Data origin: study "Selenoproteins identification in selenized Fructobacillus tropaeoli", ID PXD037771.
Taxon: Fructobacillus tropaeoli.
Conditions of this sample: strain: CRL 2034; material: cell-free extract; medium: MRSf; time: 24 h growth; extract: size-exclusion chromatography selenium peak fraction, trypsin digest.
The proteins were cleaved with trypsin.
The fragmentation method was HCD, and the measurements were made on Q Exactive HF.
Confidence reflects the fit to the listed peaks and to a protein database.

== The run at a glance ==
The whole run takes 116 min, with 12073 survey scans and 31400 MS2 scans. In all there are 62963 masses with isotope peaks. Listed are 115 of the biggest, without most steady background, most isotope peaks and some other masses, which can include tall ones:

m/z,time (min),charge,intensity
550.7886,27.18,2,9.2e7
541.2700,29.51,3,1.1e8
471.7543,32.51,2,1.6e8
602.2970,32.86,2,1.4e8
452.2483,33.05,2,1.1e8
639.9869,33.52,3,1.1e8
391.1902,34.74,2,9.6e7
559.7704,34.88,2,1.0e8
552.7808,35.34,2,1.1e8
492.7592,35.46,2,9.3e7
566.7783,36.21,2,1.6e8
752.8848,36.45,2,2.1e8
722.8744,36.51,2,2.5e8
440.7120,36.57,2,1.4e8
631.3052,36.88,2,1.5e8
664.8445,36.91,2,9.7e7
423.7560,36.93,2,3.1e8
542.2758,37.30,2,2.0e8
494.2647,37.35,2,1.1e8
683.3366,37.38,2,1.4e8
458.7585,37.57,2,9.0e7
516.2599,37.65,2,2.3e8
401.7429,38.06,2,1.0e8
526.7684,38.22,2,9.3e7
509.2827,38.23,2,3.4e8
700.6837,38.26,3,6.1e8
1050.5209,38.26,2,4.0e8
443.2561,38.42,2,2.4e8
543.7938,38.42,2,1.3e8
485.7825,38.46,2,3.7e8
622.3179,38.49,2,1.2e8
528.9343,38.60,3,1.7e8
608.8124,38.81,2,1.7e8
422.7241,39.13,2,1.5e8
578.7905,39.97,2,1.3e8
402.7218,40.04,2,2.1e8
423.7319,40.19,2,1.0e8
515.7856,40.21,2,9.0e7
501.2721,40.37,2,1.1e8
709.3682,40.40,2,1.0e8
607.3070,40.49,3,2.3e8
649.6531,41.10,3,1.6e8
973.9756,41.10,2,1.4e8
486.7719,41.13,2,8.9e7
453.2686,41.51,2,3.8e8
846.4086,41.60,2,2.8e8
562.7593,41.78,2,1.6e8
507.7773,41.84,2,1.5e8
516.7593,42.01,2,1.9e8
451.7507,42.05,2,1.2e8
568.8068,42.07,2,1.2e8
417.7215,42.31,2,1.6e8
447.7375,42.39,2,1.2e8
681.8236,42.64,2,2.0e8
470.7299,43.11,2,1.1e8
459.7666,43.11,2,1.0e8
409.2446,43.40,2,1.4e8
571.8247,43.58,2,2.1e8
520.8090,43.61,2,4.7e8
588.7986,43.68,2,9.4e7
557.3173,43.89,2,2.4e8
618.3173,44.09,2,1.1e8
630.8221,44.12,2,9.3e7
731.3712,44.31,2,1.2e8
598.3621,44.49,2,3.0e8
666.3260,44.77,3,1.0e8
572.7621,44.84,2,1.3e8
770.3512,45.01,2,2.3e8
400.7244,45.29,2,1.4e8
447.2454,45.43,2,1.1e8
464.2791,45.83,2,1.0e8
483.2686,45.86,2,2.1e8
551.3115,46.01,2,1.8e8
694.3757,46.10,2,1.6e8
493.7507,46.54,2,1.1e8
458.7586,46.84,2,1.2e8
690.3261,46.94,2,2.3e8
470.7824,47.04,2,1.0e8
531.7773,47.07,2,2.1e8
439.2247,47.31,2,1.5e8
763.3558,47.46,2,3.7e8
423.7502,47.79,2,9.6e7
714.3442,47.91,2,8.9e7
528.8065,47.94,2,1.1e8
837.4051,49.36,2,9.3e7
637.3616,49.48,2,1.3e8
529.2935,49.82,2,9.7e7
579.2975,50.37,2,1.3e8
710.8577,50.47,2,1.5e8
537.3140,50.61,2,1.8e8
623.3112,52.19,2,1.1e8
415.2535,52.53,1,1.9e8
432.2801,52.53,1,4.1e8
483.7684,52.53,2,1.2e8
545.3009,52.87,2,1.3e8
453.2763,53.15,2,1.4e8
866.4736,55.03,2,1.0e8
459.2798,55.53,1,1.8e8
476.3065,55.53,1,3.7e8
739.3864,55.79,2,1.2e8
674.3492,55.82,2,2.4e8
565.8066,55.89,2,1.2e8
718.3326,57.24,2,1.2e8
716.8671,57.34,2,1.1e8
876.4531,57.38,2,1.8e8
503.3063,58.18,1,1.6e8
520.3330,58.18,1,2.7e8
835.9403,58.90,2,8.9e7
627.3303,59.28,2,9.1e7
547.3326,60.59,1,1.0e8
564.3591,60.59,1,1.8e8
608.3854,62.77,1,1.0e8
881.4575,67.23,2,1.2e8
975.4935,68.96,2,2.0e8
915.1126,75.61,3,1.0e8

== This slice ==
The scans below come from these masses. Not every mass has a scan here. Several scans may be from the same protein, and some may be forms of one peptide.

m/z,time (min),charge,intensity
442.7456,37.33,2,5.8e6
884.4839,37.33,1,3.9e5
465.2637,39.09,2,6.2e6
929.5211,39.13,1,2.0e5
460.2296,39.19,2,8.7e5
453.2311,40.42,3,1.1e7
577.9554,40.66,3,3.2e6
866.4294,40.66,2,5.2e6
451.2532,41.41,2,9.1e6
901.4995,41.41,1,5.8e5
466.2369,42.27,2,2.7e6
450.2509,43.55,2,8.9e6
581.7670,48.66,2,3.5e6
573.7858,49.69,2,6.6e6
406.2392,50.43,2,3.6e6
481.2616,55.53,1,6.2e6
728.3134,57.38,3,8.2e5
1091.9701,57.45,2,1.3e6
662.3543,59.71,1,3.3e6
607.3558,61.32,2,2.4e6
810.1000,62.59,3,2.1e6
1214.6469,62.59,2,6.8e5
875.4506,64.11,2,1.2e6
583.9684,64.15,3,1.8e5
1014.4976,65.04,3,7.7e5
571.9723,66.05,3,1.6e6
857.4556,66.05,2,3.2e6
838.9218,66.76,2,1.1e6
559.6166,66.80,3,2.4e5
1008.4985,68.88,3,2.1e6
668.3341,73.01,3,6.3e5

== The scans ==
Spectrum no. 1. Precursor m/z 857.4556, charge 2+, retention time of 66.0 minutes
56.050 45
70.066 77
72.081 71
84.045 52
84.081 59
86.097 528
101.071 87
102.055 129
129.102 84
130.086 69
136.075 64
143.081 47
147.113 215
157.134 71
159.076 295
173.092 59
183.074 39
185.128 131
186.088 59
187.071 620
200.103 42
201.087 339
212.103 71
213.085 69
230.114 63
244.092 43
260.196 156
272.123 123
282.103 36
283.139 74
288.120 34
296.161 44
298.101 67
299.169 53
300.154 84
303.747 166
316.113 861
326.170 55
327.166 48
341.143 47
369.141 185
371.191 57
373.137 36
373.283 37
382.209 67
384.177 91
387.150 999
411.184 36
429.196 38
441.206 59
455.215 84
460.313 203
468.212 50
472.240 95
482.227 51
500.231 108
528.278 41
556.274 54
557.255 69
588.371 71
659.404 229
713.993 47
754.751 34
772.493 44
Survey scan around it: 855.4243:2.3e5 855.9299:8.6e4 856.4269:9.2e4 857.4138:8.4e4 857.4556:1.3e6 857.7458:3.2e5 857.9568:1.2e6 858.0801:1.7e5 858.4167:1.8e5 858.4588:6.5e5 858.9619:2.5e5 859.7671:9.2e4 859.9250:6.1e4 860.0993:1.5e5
Fragment annotation:
* 147.113 = y1
* 260.196 = y2
* 373.283 = y3
* 460.313 = y4
* 588.371 = y5
* 659.404 = y6
* 772.493 = y7
* 187.071 = b2
* 316.113 = b3
* 387.150 = b4
* 500.231 = b5
* 557.255 = b6
* 129.102 = y1-H2O
* 130.086 = y1-NH3
* 298.101 = b3-H2O
* 369.141 = b4-H2O
* 482.227 = b5-H2O
* 159.076 = a2
* 288.120 = a3
* 472.240 = a5
* 157.134 = int. AL-CO
* 173.092 = int. AE-CO
* 183.074 = int. AE-H2O
* 185.128 = int. AL
* 186.088 = int. GQ
* 200.103 = int. AQ
* 201.087 = int. AE
* 272.123 = int. AEA
* 299.169 = int. LGQ
* 371.191 = int. EALG
* 84.045 = imm. E-H2O
* 84.081 = imm. K-NH3
* 86.097 = imm. L/I
* 101.071 = imm. Q
* 102.055 = imm. E
Best candidate: DAEALGQGEAIAQSILK
Certainty: high, 99%
Source protein: acetyl-CoA carboxytransferase (R53137_KAKDMLNK_00833, A0ABN9YUF3)

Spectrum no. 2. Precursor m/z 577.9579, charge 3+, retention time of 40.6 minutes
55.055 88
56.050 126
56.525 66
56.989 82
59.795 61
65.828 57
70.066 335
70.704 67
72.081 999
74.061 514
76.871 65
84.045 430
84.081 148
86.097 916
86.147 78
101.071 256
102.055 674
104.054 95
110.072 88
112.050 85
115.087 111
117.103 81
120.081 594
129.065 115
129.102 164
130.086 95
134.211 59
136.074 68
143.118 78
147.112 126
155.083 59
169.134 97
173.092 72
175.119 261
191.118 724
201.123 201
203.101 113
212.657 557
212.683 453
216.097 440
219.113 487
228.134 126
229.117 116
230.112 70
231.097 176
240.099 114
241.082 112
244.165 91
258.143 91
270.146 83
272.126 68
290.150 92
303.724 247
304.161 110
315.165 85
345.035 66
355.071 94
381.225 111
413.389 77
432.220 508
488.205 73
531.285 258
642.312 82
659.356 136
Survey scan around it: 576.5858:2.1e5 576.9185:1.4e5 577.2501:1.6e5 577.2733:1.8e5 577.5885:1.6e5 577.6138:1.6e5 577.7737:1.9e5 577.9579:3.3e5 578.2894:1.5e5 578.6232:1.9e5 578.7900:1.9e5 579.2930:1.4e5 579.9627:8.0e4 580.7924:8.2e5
Fragment annotation:
* 175.119 = y1
* 304.161 = y2
* 432.220 = y3
* 531.285 = y4
* 216.097 = b2
* 315.165 = b3
* 74.061 = a1
* 72.081 = imm. V
* 84.045 = imm. E-H2O
* 86.097 = imm. L/I
* 101.071 = imm. Q
* 102.055 = imm. E
Best candidate: TNVQTGLTEEQVQER
Certainty: high, 99%
Source protein: P-type Ca(2+) transporter (pacL, A0A3F3H4F5)

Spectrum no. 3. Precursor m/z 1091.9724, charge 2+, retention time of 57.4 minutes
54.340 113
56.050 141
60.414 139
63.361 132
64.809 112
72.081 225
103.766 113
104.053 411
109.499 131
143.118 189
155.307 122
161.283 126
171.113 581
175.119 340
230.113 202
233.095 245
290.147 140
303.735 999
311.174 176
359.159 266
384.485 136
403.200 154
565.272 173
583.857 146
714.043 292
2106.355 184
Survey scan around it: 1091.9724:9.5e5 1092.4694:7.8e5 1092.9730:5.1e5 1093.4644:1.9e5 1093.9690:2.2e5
Fragment annotation:
* 175.119 = y1
* 290.147 = y2
* 565.272 = y4
* 171.113 = b2
* 403.200 = b4
* 143.118 = a2
* 230.113 = int. TGA
* 359.159 = int. TGAE
* 72.081 = imm. V
* 104.053 = imm. M
Best candidate: AVMTGAELDEMPEEDFQDR
Certainty: fairly high, 90%
Source protein: P-type Ca(2+) transporter (pacL, A0A3F3H4F5)

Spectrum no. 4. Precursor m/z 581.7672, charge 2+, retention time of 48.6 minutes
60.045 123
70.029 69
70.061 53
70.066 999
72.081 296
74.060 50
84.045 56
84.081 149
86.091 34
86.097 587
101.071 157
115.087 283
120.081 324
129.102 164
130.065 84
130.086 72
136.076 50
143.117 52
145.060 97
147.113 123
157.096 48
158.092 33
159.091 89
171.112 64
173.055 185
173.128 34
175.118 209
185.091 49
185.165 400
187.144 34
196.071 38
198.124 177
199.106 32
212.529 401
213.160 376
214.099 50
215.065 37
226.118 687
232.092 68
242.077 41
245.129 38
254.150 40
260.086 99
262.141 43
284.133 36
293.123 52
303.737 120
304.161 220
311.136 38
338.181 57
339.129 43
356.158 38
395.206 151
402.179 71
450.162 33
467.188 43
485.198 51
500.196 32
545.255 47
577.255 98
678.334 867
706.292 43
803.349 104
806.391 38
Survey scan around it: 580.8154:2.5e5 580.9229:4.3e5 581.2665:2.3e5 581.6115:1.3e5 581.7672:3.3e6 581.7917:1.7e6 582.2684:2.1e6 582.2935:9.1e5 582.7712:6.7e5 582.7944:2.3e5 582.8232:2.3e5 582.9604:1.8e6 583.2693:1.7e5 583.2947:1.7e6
Fragment annotation:
* 175.118 = y1
* 338.181 = y2
* 395.206 = y3
* 678.334 = y5
* 806.391 = y6
* 173.055 = b2
* 260.086 = b3
* 485.198 = b5
* 158.092 = y1-NH3
* 242.077 = b3-H2O
* 339.129 = b4-H2O
* 467.188 = b5-H2O
* 145.060 = a2
* 232.092 = a3
* 60.045 = imm. S
* 70.066 = imm. P
* 84.045 = imm. Q-NH3
* 101.071 = imm. Q
* 136.076 = imm. Y
* 159.091 = imm. W
Best candidate: N[Deamidated]GSPQPWGYR
Certainty: high, 99%
Source protein: acetyl-CoA carboxytransferase (R53137_KAKDMLNK_00833, A0ABN9YUF3)

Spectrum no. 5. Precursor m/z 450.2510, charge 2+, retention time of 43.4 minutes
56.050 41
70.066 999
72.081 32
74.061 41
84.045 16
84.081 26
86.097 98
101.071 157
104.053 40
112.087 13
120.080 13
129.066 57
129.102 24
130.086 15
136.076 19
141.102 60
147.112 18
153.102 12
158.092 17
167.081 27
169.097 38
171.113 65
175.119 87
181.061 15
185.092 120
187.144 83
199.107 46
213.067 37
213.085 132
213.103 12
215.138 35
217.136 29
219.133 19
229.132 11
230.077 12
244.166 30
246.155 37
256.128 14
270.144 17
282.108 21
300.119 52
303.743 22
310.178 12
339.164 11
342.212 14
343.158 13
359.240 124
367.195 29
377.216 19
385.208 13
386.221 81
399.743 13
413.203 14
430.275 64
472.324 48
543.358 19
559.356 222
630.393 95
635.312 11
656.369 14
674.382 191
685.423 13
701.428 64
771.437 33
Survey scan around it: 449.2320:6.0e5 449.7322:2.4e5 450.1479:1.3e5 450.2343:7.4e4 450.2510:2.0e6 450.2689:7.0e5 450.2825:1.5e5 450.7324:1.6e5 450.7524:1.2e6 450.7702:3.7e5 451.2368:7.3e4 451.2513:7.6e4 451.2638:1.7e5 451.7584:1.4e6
Fragment annotation:
* 175.119 = y1
* 246.155 = y2
* 359.240 = y3
* 472.324 = y4
* 559.356 = y5
* 674.382 = y6
* 771.437 = y7
* 386.221 = y7^2
* 129.066 = b2
* 158.092 = y1-NH3
* 229.132 = y2-NH3
* 342.212 = y3-NH3
* 656.369 = y6-H2O
* 377.216 = y7-H2O^2
* 101.071 = a2
* 141.102 = int. AP-CO
* 169.097 = int. AP
* 185.092 = int. PD-CO
* 213.085 = int. PD
* 282.108 = int. PDS-H2O
* 300.119 = int. PDS
* 413.203 = int. PDSI
* 70.066 = imm. P
* 86.097 = imm. L/I
* 112.087 = imm. R-NH3
Best candidate: GAPDSILAR
Certainty: high, 99%
Source protein: P-type Ca(2+) transporter (pacL, A0A3F3H4F5)

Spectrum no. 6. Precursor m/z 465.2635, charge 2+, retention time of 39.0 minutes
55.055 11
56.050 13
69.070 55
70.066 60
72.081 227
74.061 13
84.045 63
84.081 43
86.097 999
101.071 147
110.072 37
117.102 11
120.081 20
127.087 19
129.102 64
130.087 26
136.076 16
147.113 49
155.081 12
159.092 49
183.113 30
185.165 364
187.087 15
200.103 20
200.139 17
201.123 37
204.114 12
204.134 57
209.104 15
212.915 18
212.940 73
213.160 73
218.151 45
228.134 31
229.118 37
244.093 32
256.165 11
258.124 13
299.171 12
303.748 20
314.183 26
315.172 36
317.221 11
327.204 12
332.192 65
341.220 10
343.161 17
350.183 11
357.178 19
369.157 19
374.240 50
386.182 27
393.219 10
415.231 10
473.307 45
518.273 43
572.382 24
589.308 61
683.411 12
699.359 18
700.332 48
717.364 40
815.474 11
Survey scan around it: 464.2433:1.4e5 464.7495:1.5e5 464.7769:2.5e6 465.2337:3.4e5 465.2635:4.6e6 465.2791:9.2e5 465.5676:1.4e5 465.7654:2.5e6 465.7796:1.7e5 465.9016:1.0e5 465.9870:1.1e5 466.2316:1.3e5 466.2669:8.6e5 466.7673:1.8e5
Fragment annotation:
* 147.113 = y1
* 204.134 = y2
* 332.192 = y3
* 518.273 = y4
* 589.308 = y5
* 717.364 = y6
* 213.160 = b2
* 341.220 = b3
* 129.102 = y1-H2O
* 130.087 = y1-NH3
* 314.183 = y3-H2O
* 315.172 = y3-NH3
* 700.332 = y6-NH3
* 185.165 = a2
* 200.103 = int. QA
* 200.139 = int. VQ-CO
* 228.134 = int. VQ
* 258.124 = int. AW
* 299.171 = int. VQA
* 386.182 = int. QAW
* 72.081 = imm. V
* 84.045 = imm. Q-NH3
* 84.081 = imm. K-NH3
* 86.097 = imm. L/I
* 101.071 = imm. Q
* 159.092 = imm. W
Best candidate: IVQAWQGK
Certainty: high, 99%
Source protein: P-type Ca(2+) transporter (pacL, A0A3F3H4F5)
Further peaks fit a co-eluting peptide: IDQVVGVAK [z=2] - y2 218.151, b2 229.118, y3 317.221, b3 357.178, y4 374.240, y5 473.307

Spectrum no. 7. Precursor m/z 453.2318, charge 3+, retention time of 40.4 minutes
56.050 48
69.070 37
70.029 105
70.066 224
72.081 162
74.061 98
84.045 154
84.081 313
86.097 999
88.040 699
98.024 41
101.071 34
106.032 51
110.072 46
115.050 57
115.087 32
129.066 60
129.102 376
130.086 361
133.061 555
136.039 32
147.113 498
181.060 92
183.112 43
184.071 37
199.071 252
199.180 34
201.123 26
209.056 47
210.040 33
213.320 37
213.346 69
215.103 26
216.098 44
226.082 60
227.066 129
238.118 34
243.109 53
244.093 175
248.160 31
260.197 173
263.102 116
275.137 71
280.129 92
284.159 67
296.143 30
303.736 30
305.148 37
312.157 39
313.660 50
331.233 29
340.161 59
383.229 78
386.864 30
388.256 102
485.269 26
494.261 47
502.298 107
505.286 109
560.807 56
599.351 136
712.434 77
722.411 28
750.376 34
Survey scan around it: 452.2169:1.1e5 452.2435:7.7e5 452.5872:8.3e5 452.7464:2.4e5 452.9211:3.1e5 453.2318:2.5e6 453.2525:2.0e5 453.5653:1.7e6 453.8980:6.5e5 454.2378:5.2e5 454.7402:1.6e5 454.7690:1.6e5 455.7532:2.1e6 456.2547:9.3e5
Fragment annotation: none
Best candidate: no reliable match

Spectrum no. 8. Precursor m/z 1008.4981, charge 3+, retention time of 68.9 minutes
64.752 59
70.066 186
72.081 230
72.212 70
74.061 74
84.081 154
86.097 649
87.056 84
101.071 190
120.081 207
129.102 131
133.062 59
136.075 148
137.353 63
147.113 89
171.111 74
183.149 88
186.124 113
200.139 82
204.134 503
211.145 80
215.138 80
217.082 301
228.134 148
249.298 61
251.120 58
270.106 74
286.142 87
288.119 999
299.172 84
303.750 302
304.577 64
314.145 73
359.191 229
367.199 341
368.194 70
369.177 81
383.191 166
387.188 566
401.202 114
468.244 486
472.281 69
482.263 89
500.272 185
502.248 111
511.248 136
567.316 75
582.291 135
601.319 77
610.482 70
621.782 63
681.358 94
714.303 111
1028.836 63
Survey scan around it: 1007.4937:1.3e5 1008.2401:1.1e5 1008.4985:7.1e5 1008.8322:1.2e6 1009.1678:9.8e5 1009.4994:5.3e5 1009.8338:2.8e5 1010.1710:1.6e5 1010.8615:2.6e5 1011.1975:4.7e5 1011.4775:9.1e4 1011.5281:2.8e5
Fragment annotation:
* 147.113 = y1
* 74.061 = y1^2
* 204.134 = y2
* 367.199 = y3
* 468.244 = y4
* 567.316 = y5
* 681.358 = y6
* 217.082 = b2
* 288.119 = b3
* 387.188 = b4
* 500.272 = b5
* 601.319 = b6
* 129.102 = y1-H2O
* 186.124 = y2-H2O
* 270.106 = b3-H2O
* 369.177 = b4-H2O
* 482.263 = b5-H2O
* 359.191 = a4
* 472.281 = a5
* 171.111 = int. AV
* 183.149 = int. LP-CO
* 200.139 = int. NL-CO
* 211.145 = int. LP
* 215.138 = int. LT
* 228.134 = int. NL
* 286.142 = int. DAV
* 299.172 = int. ANL
* 314.145 = int. QAN
* 383.191 = int. PLGD
* 511.248 = int. PLGDQ
* 582.291 = int. PLGDQA
* 70.066 = imm. P
* 72.081 = imm. V
* 84.081 = imm. K-NH3
* 86.097 = imm. L/I
* 87.056 = imm. N
* 101.071 = imm. Q
* 120.081 = imm. F
* 136.075 = imm. Y
Best candidate: TDAVLTGDNLPLGDQANLAFMNANVTYGK
Certainty: fairly high, 90%
Source protein: P-type Ca(2+) transporter (pacL, A0A3F3H4F5)

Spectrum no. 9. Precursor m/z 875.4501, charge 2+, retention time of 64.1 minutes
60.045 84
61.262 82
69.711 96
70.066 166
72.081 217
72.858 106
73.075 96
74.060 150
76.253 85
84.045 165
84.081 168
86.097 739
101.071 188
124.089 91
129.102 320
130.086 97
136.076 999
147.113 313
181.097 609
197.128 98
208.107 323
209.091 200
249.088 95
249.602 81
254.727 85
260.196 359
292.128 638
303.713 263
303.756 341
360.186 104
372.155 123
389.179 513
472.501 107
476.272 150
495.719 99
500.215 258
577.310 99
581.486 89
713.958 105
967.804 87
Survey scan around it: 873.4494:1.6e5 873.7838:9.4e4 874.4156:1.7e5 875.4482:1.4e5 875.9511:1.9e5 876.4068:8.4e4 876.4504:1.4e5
Fragment annotation:
* 147.113 = y1
* 260.196 = y2
* 476.272 = y4
* 577.310 = y5
* 389.179 = b3
* 129.102 = y1-H2O
* 130.086 = y1-NH3
* 208.107 = b2-H2O
* 209.091 = b2-NH3
* 372.155 = b3-NH3
* 500.215 = b4-NH3
* 101.071 = a1
* 292.128 = int. YQ
* 60.045 = imm. S
* 70.066 = imm. P
* 72.081 = imm. V
* 74.060 = imm. T
* 84.045 = imm. E-H2O
* 84.081 = imm. K-NH3
* 86.097 = imm. L/I
* 136.076 = imm. Y
Best candidate: QPYQIDVTDLTSELK
Certainty: fairly high, 90%
Source protein: P-type Ca(2+) transporter (pacL, A0A3F3H4F5)

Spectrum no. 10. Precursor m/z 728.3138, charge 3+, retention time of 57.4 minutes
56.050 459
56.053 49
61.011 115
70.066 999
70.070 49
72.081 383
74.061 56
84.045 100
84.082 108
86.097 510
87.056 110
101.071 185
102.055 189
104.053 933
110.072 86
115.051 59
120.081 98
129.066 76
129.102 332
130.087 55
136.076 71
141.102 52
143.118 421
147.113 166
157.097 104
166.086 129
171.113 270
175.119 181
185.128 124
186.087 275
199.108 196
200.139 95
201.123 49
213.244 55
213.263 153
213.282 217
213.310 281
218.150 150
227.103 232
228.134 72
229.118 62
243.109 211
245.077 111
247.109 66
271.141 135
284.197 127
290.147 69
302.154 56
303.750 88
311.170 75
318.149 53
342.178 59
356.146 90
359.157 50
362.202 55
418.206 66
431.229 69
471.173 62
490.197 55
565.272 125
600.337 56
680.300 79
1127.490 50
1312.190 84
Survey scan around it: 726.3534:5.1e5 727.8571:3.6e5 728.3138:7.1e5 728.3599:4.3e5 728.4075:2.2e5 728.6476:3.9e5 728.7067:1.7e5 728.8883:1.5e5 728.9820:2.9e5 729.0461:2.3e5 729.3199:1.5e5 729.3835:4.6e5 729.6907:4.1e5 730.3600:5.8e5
Same neutral mass as scan 3, at another charge and at about the same time. Shared peaks include scan 3's b2, y1, y2 and y4.
Fragment annotation:
* 175.119 = y1
* 290.147 = y2
* 418.206 = y3
* 565.272 = y4
* 680.300 = y5
* 171.113 = b2
* 302.154 = b3
* 143.118 = a2
* 129.066 = int. GA
* 199.108 = int. PE-CO
* 201.123 = int. LD-CO
* 227.103 = int. PE
* 229.118 = int. LD
* 245.077 = int. DE
* 356.146 = int. PEE
* 359.157 = int. TGAE
* 471.173 = int. PEED
* 70.066 = imm. P
* 72.081 = imm. V
* 74.061 = imm. T
* 84.045 = imm. E-H2O
* 86.097 = imm. L/I
* 101.071 = imm. Q
* 102.055 = imm. E
* 104.053 = imm. M
* 120.081 = imm. F
Best candidate: AVMTGAELDEMPEEDFQDR
Certainty: fairly high, 90%
Source protein: P-type Ca(2+) transporter (pacL, A0A3F3H4F5)

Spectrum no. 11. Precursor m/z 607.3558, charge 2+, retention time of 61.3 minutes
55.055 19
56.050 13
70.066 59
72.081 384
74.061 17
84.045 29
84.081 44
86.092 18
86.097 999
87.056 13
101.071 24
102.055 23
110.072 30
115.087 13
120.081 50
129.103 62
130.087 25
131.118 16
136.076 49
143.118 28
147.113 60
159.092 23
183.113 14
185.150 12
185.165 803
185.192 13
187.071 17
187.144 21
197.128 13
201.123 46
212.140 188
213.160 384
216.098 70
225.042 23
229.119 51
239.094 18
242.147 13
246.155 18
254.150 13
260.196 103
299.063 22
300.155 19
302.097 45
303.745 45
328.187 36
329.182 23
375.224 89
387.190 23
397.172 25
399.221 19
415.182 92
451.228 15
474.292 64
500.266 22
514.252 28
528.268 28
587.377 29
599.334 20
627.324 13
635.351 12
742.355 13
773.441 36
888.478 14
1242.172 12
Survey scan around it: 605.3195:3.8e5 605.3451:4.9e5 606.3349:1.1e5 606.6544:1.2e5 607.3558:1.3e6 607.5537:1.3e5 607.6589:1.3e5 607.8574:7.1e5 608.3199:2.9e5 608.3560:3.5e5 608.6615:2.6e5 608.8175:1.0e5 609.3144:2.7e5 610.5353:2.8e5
Fragment annotation:
* 147.113 = y1
* 260.196 = y2
* 375.224 = y3
* 474.292 = y4
* 587.377 = y5
* 773.441 = y7
* 213.160 = b2
* 129.103 = y1-H2O
* 130.087 = y1-NH3
* 185.165 = a2
* 187.071 = int. GE
* 201.123 = int. LD-CO
* 229.119 = int. LD
* 300.155 = int. GEI
* 302.097 = int. DGE
* 328.187 = int. VLD
* 399.221 = int. GEIV
* 415.182 = int. LDGE
* 72.081 = imm. V
* 84.045 = imm. E-H2O
* 84.081 = imm. K-NH3
* 86.097 = imm. L/I
* 102.055 = imm. E
Best candidate: LVLDGEIVDLK
Certainty: high, 99%
Source protein: P-type Ca(2+) transporter (pacL, A0A3F3H4F5)

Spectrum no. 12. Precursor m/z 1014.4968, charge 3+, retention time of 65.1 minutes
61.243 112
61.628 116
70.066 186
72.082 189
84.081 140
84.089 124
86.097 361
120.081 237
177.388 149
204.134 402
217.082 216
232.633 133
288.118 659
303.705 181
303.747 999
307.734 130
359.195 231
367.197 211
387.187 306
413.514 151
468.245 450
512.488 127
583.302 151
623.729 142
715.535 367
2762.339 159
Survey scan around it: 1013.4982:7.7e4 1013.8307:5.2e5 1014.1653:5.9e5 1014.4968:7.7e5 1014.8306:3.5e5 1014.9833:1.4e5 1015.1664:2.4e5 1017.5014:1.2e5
Fragment annotation:
* 204.134 = y2
* 367.197 = y3
* 468.245 = y4
* 217.082 = b2
* 288.118 = b3
* 387.187 = b4
* 583.302 = b6-H2O
* 359.195 = a4
* 70.066 = imm. P
* 72.082 = imm. V
* 84.081 = imm. K-NH3
* 86.097 = imm. L/I
* 120.081 = imm. F
Best candidate: TDAVLTGDNLPLGDQANLAFM[Oxidation]NANVTYGK as its M+2 isotope
Certainty: low, 50%
Source protein: P-type Ca(2+) transporter (pacL, A0A3F3H4F5), if the peptide is right

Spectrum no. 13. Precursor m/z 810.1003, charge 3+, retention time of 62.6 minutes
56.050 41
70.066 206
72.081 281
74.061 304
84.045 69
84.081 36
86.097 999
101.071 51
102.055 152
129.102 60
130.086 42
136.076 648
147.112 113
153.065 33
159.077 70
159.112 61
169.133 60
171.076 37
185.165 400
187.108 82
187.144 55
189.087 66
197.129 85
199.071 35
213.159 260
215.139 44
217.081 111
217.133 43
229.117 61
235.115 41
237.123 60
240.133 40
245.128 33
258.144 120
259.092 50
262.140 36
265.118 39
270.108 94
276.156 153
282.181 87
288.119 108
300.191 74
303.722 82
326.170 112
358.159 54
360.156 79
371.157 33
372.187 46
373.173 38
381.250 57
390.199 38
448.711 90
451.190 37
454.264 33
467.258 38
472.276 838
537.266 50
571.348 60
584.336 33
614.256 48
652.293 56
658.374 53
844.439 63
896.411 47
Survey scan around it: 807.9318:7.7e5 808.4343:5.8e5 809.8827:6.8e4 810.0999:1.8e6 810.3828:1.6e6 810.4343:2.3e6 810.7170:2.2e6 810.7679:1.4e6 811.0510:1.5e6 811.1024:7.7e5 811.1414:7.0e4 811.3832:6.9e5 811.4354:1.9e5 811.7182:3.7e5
Fragment annotation:
* 147.112 = y1
* 74.061 = y1^2
* 276.156 = y2
* 472.276 = y4
* 571.348 = y5
* 658.374 = y6
* 844.439 = y8
* 213.159 = b2
* 300.191 = b3
* 584.336 = b6
* 129.102 = y1-H2O
* 130.086 = y1-NH3
* 258.144 = y2-H2O
* 454.264 = y4-H2O
* 282.181 = b3-H2O
* 381.250 = b4-H2O
* 185.165 = a2
* 159.077 = int. TG
* 159.112 = int. VS-CO
* 169.133 = int. VP-CO
* 171.076 = int. ST-H2O
* 187.108 = int. VS
* 187.144 = int. TL-CO
* 189.087 = int. ST
* 197.129 = int. VP
* 199.071 = int. ES-H2O
* 215.139 = int. TL
* 217.081 = int. ES
* 229.117 = int. VE
* 259.092 = int. EE
* 270.108 = int. TGE-H2O
* 288.119 = int. TGE
* 326.170 = int. PVE
* 358.159 = int. VEE
* 372.187 = int. SVAN
* 373.173 = int. GESV
* 70.066 = imm. P
* 72.081 = imm. V
* 84.045 = imm. E-H2O
* 84.081 = imm. K-NH3
* 86.097 = imm. L/I
* 101.071 = imm. Q
* 102.055 = imm. E
Best candidate: LVSVANLQVEESTLTGESVPVEK
Certainty: fairly high, 90%
Source protein: P-type Ca(2+) transporter (pacL, A0A3F3H4F5)

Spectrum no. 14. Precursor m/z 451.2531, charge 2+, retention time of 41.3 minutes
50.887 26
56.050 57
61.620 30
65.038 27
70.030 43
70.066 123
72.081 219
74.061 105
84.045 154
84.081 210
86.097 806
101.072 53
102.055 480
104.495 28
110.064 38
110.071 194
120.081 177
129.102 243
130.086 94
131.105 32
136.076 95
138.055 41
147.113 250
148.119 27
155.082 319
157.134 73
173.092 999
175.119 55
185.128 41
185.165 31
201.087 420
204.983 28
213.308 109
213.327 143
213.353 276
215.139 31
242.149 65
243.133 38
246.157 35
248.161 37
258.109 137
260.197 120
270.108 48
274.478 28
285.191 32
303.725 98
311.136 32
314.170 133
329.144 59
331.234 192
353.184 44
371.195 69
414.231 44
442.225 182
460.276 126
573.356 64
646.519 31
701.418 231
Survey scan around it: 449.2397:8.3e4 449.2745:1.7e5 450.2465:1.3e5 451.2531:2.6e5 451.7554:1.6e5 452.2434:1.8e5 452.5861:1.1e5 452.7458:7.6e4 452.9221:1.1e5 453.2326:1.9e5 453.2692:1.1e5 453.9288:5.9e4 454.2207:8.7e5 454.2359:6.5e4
Fragment annotation:
* 147.113 = y1
* 260.197 = y2
* 331.234 = y3
* 460.276 = y4
* 573.356 = y5
* 701.418 = y7
* 201.087 = b2
* 258.109 = b3
* 329.144 = b4
* 442.225 = b5
* 129.102 = y1-H2O
* 130.086 = y1-NH3
* 311.136 = b4-H2O
* 173.092 = a2
* 414.231 = a5
* 157.134 = int. AI-CO
* 185.128 = int. AI
* 215.139 = int. IE-CO
* 242.149 = int. GAI
* 243.133 = int. IE
* 314.170 = int. AIE
* 371.195 = int. EGAI
* 84.045 = imm. E-H2O
* 84.081 = imm. K-NH3
* 86.097 = imm. L/I
* 102.055 = imm. E
Best candidate: AEGAIEALK
Certainty: high, 99%
Source protein: P-type Ca(2+) transporter (pacL, A0A3F3H4F5)

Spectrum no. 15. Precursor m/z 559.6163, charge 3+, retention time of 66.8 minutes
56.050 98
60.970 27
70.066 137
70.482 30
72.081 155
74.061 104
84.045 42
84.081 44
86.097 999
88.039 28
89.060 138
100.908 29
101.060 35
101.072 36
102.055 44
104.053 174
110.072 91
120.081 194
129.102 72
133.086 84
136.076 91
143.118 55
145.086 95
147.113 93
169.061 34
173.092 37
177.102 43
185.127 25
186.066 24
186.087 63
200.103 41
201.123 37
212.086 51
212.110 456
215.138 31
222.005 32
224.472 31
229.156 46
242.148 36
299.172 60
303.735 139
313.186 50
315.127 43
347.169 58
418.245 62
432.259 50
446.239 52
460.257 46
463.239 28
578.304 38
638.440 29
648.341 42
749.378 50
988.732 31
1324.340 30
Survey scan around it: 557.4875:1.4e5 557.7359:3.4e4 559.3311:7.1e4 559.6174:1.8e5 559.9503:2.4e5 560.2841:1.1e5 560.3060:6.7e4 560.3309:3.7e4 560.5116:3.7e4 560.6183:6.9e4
Fragment annotation:
* 147.113 = y1
* 74.061 = y1^2
* 648.341 = y6
* 749.378 = y7
* 460.257 = y9^2
* 186.087 = b2
* 315.127 = b3
* 129.102 = y1-H2O
* 169.061 = b2-NH3
* 200.103 = int. AAG
* 242.148 = int. AGI
* 313.186 = int. AAGI
* 84.045 = imm. E-H2O
* 84.081 = imm. K-NH3
* 86.097 = imm. L/I
* 88.039 = imm. D
* 102.055 = imm. E
* 104.053 = imm. M
Best candidate: ANEAAGIMGLTAADLMK
Certainty: fairly high, 90%
Source protein: acetyl-CoA carboxytransferase (R53137_KAKDMLNK_00833, A0ABN9YUF3)

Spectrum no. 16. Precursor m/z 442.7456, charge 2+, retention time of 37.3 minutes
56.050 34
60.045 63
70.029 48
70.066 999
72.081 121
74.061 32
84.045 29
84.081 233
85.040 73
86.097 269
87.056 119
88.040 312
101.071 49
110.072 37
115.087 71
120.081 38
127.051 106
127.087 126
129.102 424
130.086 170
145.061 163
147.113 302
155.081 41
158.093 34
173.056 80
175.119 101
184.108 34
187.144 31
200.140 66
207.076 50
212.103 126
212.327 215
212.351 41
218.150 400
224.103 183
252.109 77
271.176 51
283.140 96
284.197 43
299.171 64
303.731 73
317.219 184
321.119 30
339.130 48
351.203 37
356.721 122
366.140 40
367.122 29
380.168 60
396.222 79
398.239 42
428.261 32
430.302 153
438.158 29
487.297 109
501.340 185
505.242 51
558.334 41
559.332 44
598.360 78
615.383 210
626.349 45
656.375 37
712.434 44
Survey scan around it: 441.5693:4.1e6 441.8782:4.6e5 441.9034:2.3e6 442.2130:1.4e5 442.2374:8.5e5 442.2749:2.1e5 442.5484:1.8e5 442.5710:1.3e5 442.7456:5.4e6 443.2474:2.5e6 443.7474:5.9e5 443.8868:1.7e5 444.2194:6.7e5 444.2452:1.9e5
Fragment annotation:
* 147.113 = y1
* 218.150 = y2
* 317.219 = y3
* 430.302 = y4
* 501.340 = y5
* 615.383 = y6
* 712.434 = y7
* 356.721 = y7^2
* 173.056 = b2
* 129.102 = y1-H2O
* 130.086 = y1-NH3
* 200.140 = y2-H2O
* 598.360 = y6-NH3
* 366.140 = b4-H2O
* 367.122 = b4-NH3
* 438.158 = b5-NH3
* 88.040 = a1
* 145.061 = a2
* 127.087 = int. GP-CO
* 155.081 = int. GP
* 184.108 = int. PN-CO
* 212.103 = int. PN
* 283.140 = int. PNA
* 284.197 = int. ALV
* 299.171 = int. NAL
* 396.222 = int. PNAL
* 398.239 = int. NALV
* 70.066 = imm. P
* 72.081 = imm. V
* 84.081 = imm. K-NH3
* 86.097 = imm. L/I
* 87.056 = imm. N
Best candidate: DGPNALVAK
Certainty: high, 99%
Source protein: P-type Ca(2+) transporter (pacL, A0A3F3H4F5)

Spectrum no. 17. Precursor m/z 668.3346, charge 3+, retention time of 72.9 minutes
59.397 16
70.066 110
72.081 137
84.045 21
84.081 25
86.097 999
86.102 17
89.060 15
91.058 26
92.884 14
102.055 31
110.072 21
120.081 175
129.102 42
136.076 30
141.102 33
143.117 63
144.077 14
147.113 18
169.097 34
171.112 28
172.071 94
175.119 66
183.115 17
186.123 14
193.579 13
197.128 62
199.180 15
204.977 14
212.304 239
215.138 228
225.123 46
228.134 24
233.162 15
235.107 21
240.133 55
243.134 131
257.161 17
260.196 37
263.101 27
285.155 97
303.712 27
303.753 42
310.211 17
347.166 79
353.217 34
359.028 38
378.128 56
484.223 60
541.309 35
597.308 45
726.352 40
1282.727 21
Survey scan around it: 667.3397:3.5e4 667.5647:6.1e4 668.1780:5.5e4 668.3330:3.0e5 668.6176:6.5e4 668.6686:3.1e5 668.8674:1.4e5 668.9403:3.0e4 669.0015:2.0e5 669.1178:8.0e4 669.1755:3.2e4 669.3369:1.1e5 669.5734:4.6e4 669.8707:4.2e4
Fragment annotation:
* 175.119 = y1
* 347.166 = y3
* 484.223 = y4
* 597.308 = y5
* 726.352 = y6
* 243.134 = b2
* 225.123 = b2-H2O
* 102.055 = a1
* 215.138 = a2
* 143.117 = int. GI-CO
* 144.077 = int. NG-CO
* 171.112 = int. GI
* 172.071 = int. NG
* 228.134 = int. IN
* 235.107 = int. FD-CO
* 263.101 = int. FD
* 285.155 = int. ING
* 378.128 = int. FDD
* 84.045 = imm. E-H2O
* 86.097 = imm. L/I
* 110.072 = imm. H
* 120.081 = imm. F
Best candidate: ELINGIFDDFIELHGDR
Certainty: fairly high, 90%
Source protein: acetyl-CoA carboxytransferase (R53137_KAKDMLNK_00833, A0ABN9YUF3)

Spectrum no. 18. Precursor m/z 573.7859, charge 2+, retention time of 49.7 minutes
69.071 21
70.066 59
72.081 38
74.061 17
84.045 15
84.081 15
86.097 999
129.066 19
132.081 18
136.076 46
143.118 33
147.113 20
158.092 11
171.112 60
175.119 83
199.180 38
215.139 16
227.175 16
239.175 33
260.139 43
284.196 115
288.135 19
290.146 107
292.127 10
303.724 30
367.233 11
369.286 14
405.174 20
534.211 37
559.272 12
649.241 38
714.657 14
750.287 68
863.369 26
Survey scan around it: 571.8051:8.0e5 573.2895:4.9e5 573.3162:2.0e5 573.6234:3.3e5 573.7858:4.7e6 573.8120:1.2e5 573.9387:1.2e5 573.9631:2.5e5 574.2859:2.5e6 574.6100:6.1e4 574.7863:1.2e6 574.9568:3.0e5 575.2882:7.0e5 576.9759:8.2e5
Fragment annotation:
* 175.119 = y1
* 290.146 = y2
* 405.174 = y3
* 534.211 = y4
* 649.241 = y5
* 750.287 = y6
* 863.369 = y7
* 171.112 = b2
* 284.196 = b3
* 158.092 = y1-NH3
* 143.118 = a2
* 199.180 = int. IL-CO
* 215.139 = int. LT
* 227.175 = int. IL
* 74.061 = imm. T
* 84.045 = imm. E-H2O
* 86.097 = imm. L/I
Best candidate: LGILTDEDDR
Certainty: high, 99%
Source protein: P-type Ca(2+) transporter (pacL, A0A3F3H4F5)

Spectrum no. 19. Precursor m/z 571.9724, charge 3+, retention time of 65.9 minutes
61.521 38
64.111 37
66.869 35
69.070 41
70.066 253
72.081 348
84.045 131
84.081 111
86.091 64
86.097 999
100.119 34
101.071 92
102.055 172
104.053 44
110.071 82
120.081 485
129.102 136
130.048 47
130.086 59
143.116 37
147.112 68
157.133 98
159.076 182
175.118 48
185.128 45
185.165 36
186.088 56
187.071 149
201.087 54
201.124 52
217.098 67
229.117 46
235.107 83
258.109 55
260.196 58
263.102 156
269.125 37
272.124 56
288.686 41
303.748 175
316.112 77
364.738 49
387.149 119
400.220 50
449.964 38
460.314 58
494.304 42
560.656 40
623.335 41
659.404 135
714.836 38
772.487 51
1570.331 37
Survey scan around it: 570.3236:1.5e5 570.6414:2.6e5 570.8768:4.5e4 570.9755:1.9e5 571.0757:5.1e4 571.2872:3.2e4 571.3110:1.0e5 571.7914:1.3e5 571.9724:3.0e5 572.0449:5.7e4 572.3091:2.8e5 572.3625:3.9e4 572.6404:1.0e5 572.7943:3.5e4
The same neutral mass as scan 1, at another charge and at about the same time. The peaks in common include that scan's b2, b3, b4, y1, y2, y4, y6 and y7.
Fragment annotation:
* 147.112 = y1
* 260.196 = y2
* 460.314 = y4
* 659.404 = y6
* 772.487 = y7
* 187.071 = b2
* 316.112 = b3
* 387.149 = b4
* 129.102 = y1-H2O
* 130.086 = y1-NH3
* 159.076 = a2
* 258.109 = int. GEA
* 272.124 = int. AEA
* 400.220 = int. IAQS
* 84.045 = imm. E-H2O
* 84.081 = imm. K-NH3
* 86.097 = imm. L/I
* 101.071 = imm. Q
* 102.055 = imm. E
Best candidate: DAEALGQGEAIAQSILK
Certainty: high, 99%
Source protein: acetyl-CoA carboxytransferase (R53137_KAKDMLNK_00833, A0ABN9YUF3)

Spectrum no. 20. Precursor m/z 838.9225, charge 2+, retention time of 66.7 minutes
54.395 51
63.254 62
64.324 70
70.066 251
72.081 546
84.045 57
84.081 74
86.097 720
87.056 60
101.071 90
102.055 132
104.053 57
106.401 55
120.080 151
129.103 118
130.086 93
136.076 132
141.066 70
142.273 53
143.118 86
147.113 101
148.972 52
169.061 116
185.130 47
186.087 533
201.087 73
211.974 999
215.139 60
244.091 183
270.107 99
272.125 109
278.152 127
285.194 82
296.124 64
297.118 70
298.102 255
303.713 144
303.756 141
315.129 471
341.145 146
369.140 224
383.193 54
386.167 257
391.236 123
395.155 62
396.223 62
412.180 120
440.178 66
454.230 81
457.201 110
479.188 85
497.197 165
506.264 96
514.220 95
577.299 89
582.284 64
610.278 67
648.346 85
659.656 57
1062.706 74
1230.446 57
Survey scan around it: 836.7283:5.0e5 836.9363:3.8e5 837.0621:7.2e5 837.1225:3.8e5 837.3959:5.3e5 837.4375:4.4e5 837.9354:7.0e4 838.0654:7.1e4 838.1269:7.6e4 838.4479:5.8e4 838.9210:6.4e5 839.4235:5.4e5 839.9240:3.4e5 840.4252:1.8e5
The same neutral mass as scan 15, in a different charge state and at about the same time. Shared peaks include that scan's b2, b3 and y1.
Fragment annotation:
* 147.113 = y1
* 278.152 = y2
* 391.236 = y3
* 506.264 = y4
* 577.299 = y5
* 186.087 = b2
* 315.129 = b3
* 386.167 = b4
* 457.201 = b5
* 514.220 = b6
* 129.103 = y1-H2O
* 130.086 = y1-NH3
* 169.061 = b2-NH3
* 297.118 = b3-H2O
* 298.102 = b3-NH3
* 369.140 = b4-NH3
* 440.178 = b5-NH3
* 497.197 = b6-NH3
* 610.278 = b7-NH3
* 201.087 = int. EA
* 215.139 = int. LT
* 244.091 = int. NE
* 272.125 = int. EAA
* 84.045 = imm. E-H2O
* 84.081 = imm. K-NH3
* 86.097 = imm. L/I
* 87.056 = imm. N
* 102.055 = imm. E
* 104.053 = imm. M
Best candidate: ANEAAGIMGLTAADLMK
Certainty: high, 98%
Source protein: acetyl-CoA carboxytransferase (R53137_KAKDMLNK_00833, A0ABN9YUF3)

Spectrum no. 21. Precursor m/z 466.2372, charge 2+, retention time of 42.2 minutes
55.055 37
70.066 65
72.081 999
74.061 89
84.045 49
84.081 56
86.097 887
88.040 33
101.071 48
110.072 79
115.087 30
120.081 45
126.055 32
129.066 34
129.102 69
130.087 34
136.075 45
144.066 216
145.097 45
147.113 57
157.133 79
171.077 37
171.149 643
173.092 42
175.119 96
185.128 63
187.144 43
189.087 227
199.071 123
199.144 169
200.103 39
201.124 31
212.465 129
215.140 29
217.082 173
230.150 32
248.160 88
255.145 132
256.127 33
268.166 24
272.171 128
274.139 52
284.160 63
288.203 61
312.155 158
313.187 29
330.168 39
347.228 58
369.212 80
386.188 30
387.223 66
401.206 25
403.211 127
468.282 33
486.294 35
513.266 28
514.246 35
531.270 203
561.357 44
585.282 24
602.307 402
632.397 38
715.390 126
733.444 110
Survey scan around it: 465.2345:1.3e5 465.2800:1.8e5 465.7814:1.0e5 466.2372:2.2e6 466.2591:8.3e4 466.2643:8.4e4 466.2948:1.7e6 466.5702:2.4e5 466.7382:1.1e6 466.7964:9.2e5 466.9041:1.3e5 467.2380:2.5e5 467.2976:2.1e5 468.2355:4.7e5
Fragment annotation:
* 175.119 = y1
* 272.171 = y2
* 403.211 = y3
* 531.270 = y4
* 602.307 = y5
* 715.390 = y6
* 217.082 = b2
* 330.168 = b3
* 401.206 = b4
* 255.145 = y2-NH3
* 386.188 = y3-NH3
* 514.246 = y4-NH3
* 585.282 = y5-NH3
* 199.071 = b2-H2O
* 312.155 = b3-H2O
* 88.040 = a1
* 189.087 = a2
* 157.133 = int. LA-CO
* 185.128 = int. LA
* 187.144 = int. TL-CO
* 200.103 = int. AQ
* 215.140 = int. TL
* 313.187 = int. LAQ
* 70.066 = imm. P
* 74.061 = imm. T
* 84.045 = imm. Q-NH3
* 86.097 = imm. L/I
* 101.071 = imm. Q
Best candidate: DTLAQMPR
Certainty: high, 99%
Source protein: P-type Ca(2+) transporter (pacL, A0A3F3H4F5)
Further peaks fit a co-eluting peptide: VVTATLVTK [z=2] - y1 147.113, b2 199.144, y2 248.160, y3 347.228, y5 561.357, y6 632.397, y7 733.444

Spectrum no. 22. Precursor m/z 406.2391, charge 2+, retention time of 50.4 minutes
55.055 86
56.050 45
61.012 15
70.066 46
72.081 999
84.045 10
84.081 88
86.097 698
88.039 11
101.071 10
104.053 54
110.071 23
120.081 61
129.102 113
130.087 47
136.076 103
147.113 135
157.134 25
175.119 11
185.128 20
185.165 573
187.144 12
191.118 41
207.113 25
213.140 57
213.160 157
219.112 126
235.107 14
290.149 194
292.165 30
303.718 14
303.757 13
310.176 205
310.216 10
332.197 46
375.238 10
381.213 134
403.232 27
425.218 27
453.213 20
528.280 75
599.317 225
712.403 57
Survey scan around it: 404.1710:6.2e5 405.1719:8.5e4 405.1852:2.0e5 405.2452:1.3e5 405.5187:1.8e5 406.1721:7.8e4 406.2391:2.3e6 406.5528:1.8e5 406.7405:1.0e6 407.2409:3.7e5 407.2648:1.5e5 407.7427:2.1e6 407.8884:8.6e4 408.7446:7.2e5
Fragment annotation:
* 147.113 = y1
* 310.176 = y2
* 381.213 = y3
* 528.280 = y4
* 599.317 = y5
* 712.403 = y6
* 213.160 = b2
* 129.102 = y1-H2O
* 130.087 = y1-NH3
* 292.165 = y2-H2O
* 185.165 = a2
* 157.134 = int. LA-CO
* 185.128 = int. LA
* 191.118 = int. AF-CO
* 207.113 = int. AY-CO
* 219.112 = int. AF
* 235.107 = int. AY
* 290.149 = int. AFA
* 332.197 = int. LAF
* 403.232 = int. LAFA
* 453.213 = int. AFAY
* 72.081 = imm. V
* 84.081 = imm. K-NH3
* 86.097 = imm. L/I
* 120.081 = imm. F
* 136.076 = imm. Y
Best candidate: VLAFAYK
Certainty: high, 99%
Source protein: P-type Ca(2+) transporter (pacL, A0A3F3H4F5)

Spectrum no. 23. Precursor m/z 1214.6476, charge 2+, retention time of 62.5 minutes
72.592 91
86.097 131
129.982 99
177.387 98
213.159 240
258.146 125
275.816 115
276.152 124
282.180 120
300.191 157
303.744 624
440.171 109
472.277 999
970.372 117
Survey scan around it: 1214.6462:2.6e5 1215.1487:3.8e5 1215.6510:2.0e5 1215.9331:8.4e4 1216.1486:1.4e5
Same neutral mass as scan 13, in a different charge state and at about the same time. Shared peaks include that scan's b2, b3, y2 and y4.
Fragment annotation:
* 276.152 = y2
* 472.277 = y4
* 213.159 = b2
* 300.191 = b3
* 258.146 = y2-H2O
* 282.180 = b3-H2O
* 86.097 = imm. L/I
Best candidate: LVSVANLQVEESTLTGESVPVEK
Certainty: low, 60%
Source protein: P-type Ca(2+) transporter (pacL, A0A3F3H4F5), if the peptide is right

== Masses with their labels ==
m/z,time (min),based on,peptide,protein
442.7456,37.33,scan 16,DGPNALVAK,pacL
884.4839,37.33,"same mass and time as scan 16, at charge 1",DGPNALVAK,pacL
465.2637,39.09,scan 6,IVQAWQGK,pacL
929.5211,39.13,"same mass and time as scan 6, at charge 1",IVQAWQGK,pacL
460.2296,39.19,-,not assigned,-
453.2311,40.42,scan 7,not assigned,-
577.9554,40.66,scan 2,TNVQTGLTEEQVQER,pacL
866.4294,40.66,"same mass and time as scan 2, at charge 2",TNVQTGLTEEQVQER,pacL
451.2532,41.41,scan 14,AEGAIEALK,pacL
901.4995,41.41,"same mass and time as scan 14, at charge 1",AEGAIEALK,pacL
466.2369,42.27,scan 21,DTLAQMPR,pacL
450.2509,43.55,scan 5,GAPDSILAR,pacL
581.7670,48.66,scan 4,N[Deamidated]GSPQPWGYR,acetyl-CoA carboxytransferase (A0ABN9YUF3)
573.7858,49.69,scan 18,LGILTDEDDR,pacL
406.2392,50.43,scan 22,VLAFAYK,pacL
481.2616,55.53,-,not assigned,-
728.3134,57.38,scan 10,AVMTGAELDEMPEEDFQDR,pacL
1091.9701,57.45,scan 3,AVMTGAELDEMPEEDFQDR,pacL
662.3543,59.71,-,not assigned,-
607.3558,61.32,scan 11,LVLDGEIVDLK,pacL
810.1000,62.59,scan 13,LVSVANLQVEESTLTGESVPVEK,pacL
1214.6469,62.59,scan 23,LVSVANLQVEESTLTGESVPVEK (uncertain),"pacL, if the peptide is right"
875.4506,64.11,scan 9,QPYQIDVTDLTSELK,pacL
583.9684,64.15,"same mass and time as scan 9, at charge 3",QPYQIDVTDLTSELK,pacL
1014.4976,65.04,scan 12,TDAVLTGDNLPLGDQANLAFM[Oxidation]NANVTYGK as its M+2 isotope (uncertain),"pacL, if the peptide is right"
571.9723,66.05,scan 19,DAEALGQGEAIAQSILK,acetyl-CoA carboxytransferase (A0ABN9YUF3)
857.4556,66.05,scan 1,DAEALGQGEAIAQSILK,acetyl-CoA carboxytransferase (A0ABN9YUF3)
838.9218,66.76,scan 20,ANEAAGIMGLTAADLMK,acetyl-CoA carboxytransferase (A0ABN9YUF3)
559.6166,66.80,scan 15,ANEAAGIMGLTAADLMK,acetyl-CoA carboxytransferase (A0ABN9YUF3)
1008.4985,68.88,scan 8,TDAVLTGDNLPLGDQANLAFMNANVTYGK,pacL
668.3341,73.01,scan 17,ELINGIFDDFIELHGDR,acetyl-CoA carboxytransferase (A0ABN9YUF3)

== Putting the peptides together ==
- Scans 1, 4, 15, 17, 19 and 20: 4 peptides of acetyl-CoA carboxytransferase (R53137_KAKDMLNK_00833, A0ABN9YUF3). These scans cover residues 31-47, 86-95, 125-141 and 198-214 of its 265 residues.
- Scans 2, 3, 5, 6, 8, 9, 10, 11, 13, 14, 16, 18, 21 and 22: 13 peptides of P-type Ca(2+) transporter (pacL, A0A3F3H4F5). These scans cover residues 4-33, 37-45, 103-111, 154-205, 344-354, 410-417, 446-454, 489-495, 561-570, 573-591 and 609-616 of its 892 residues. Scans 12 and 23 may belong here too.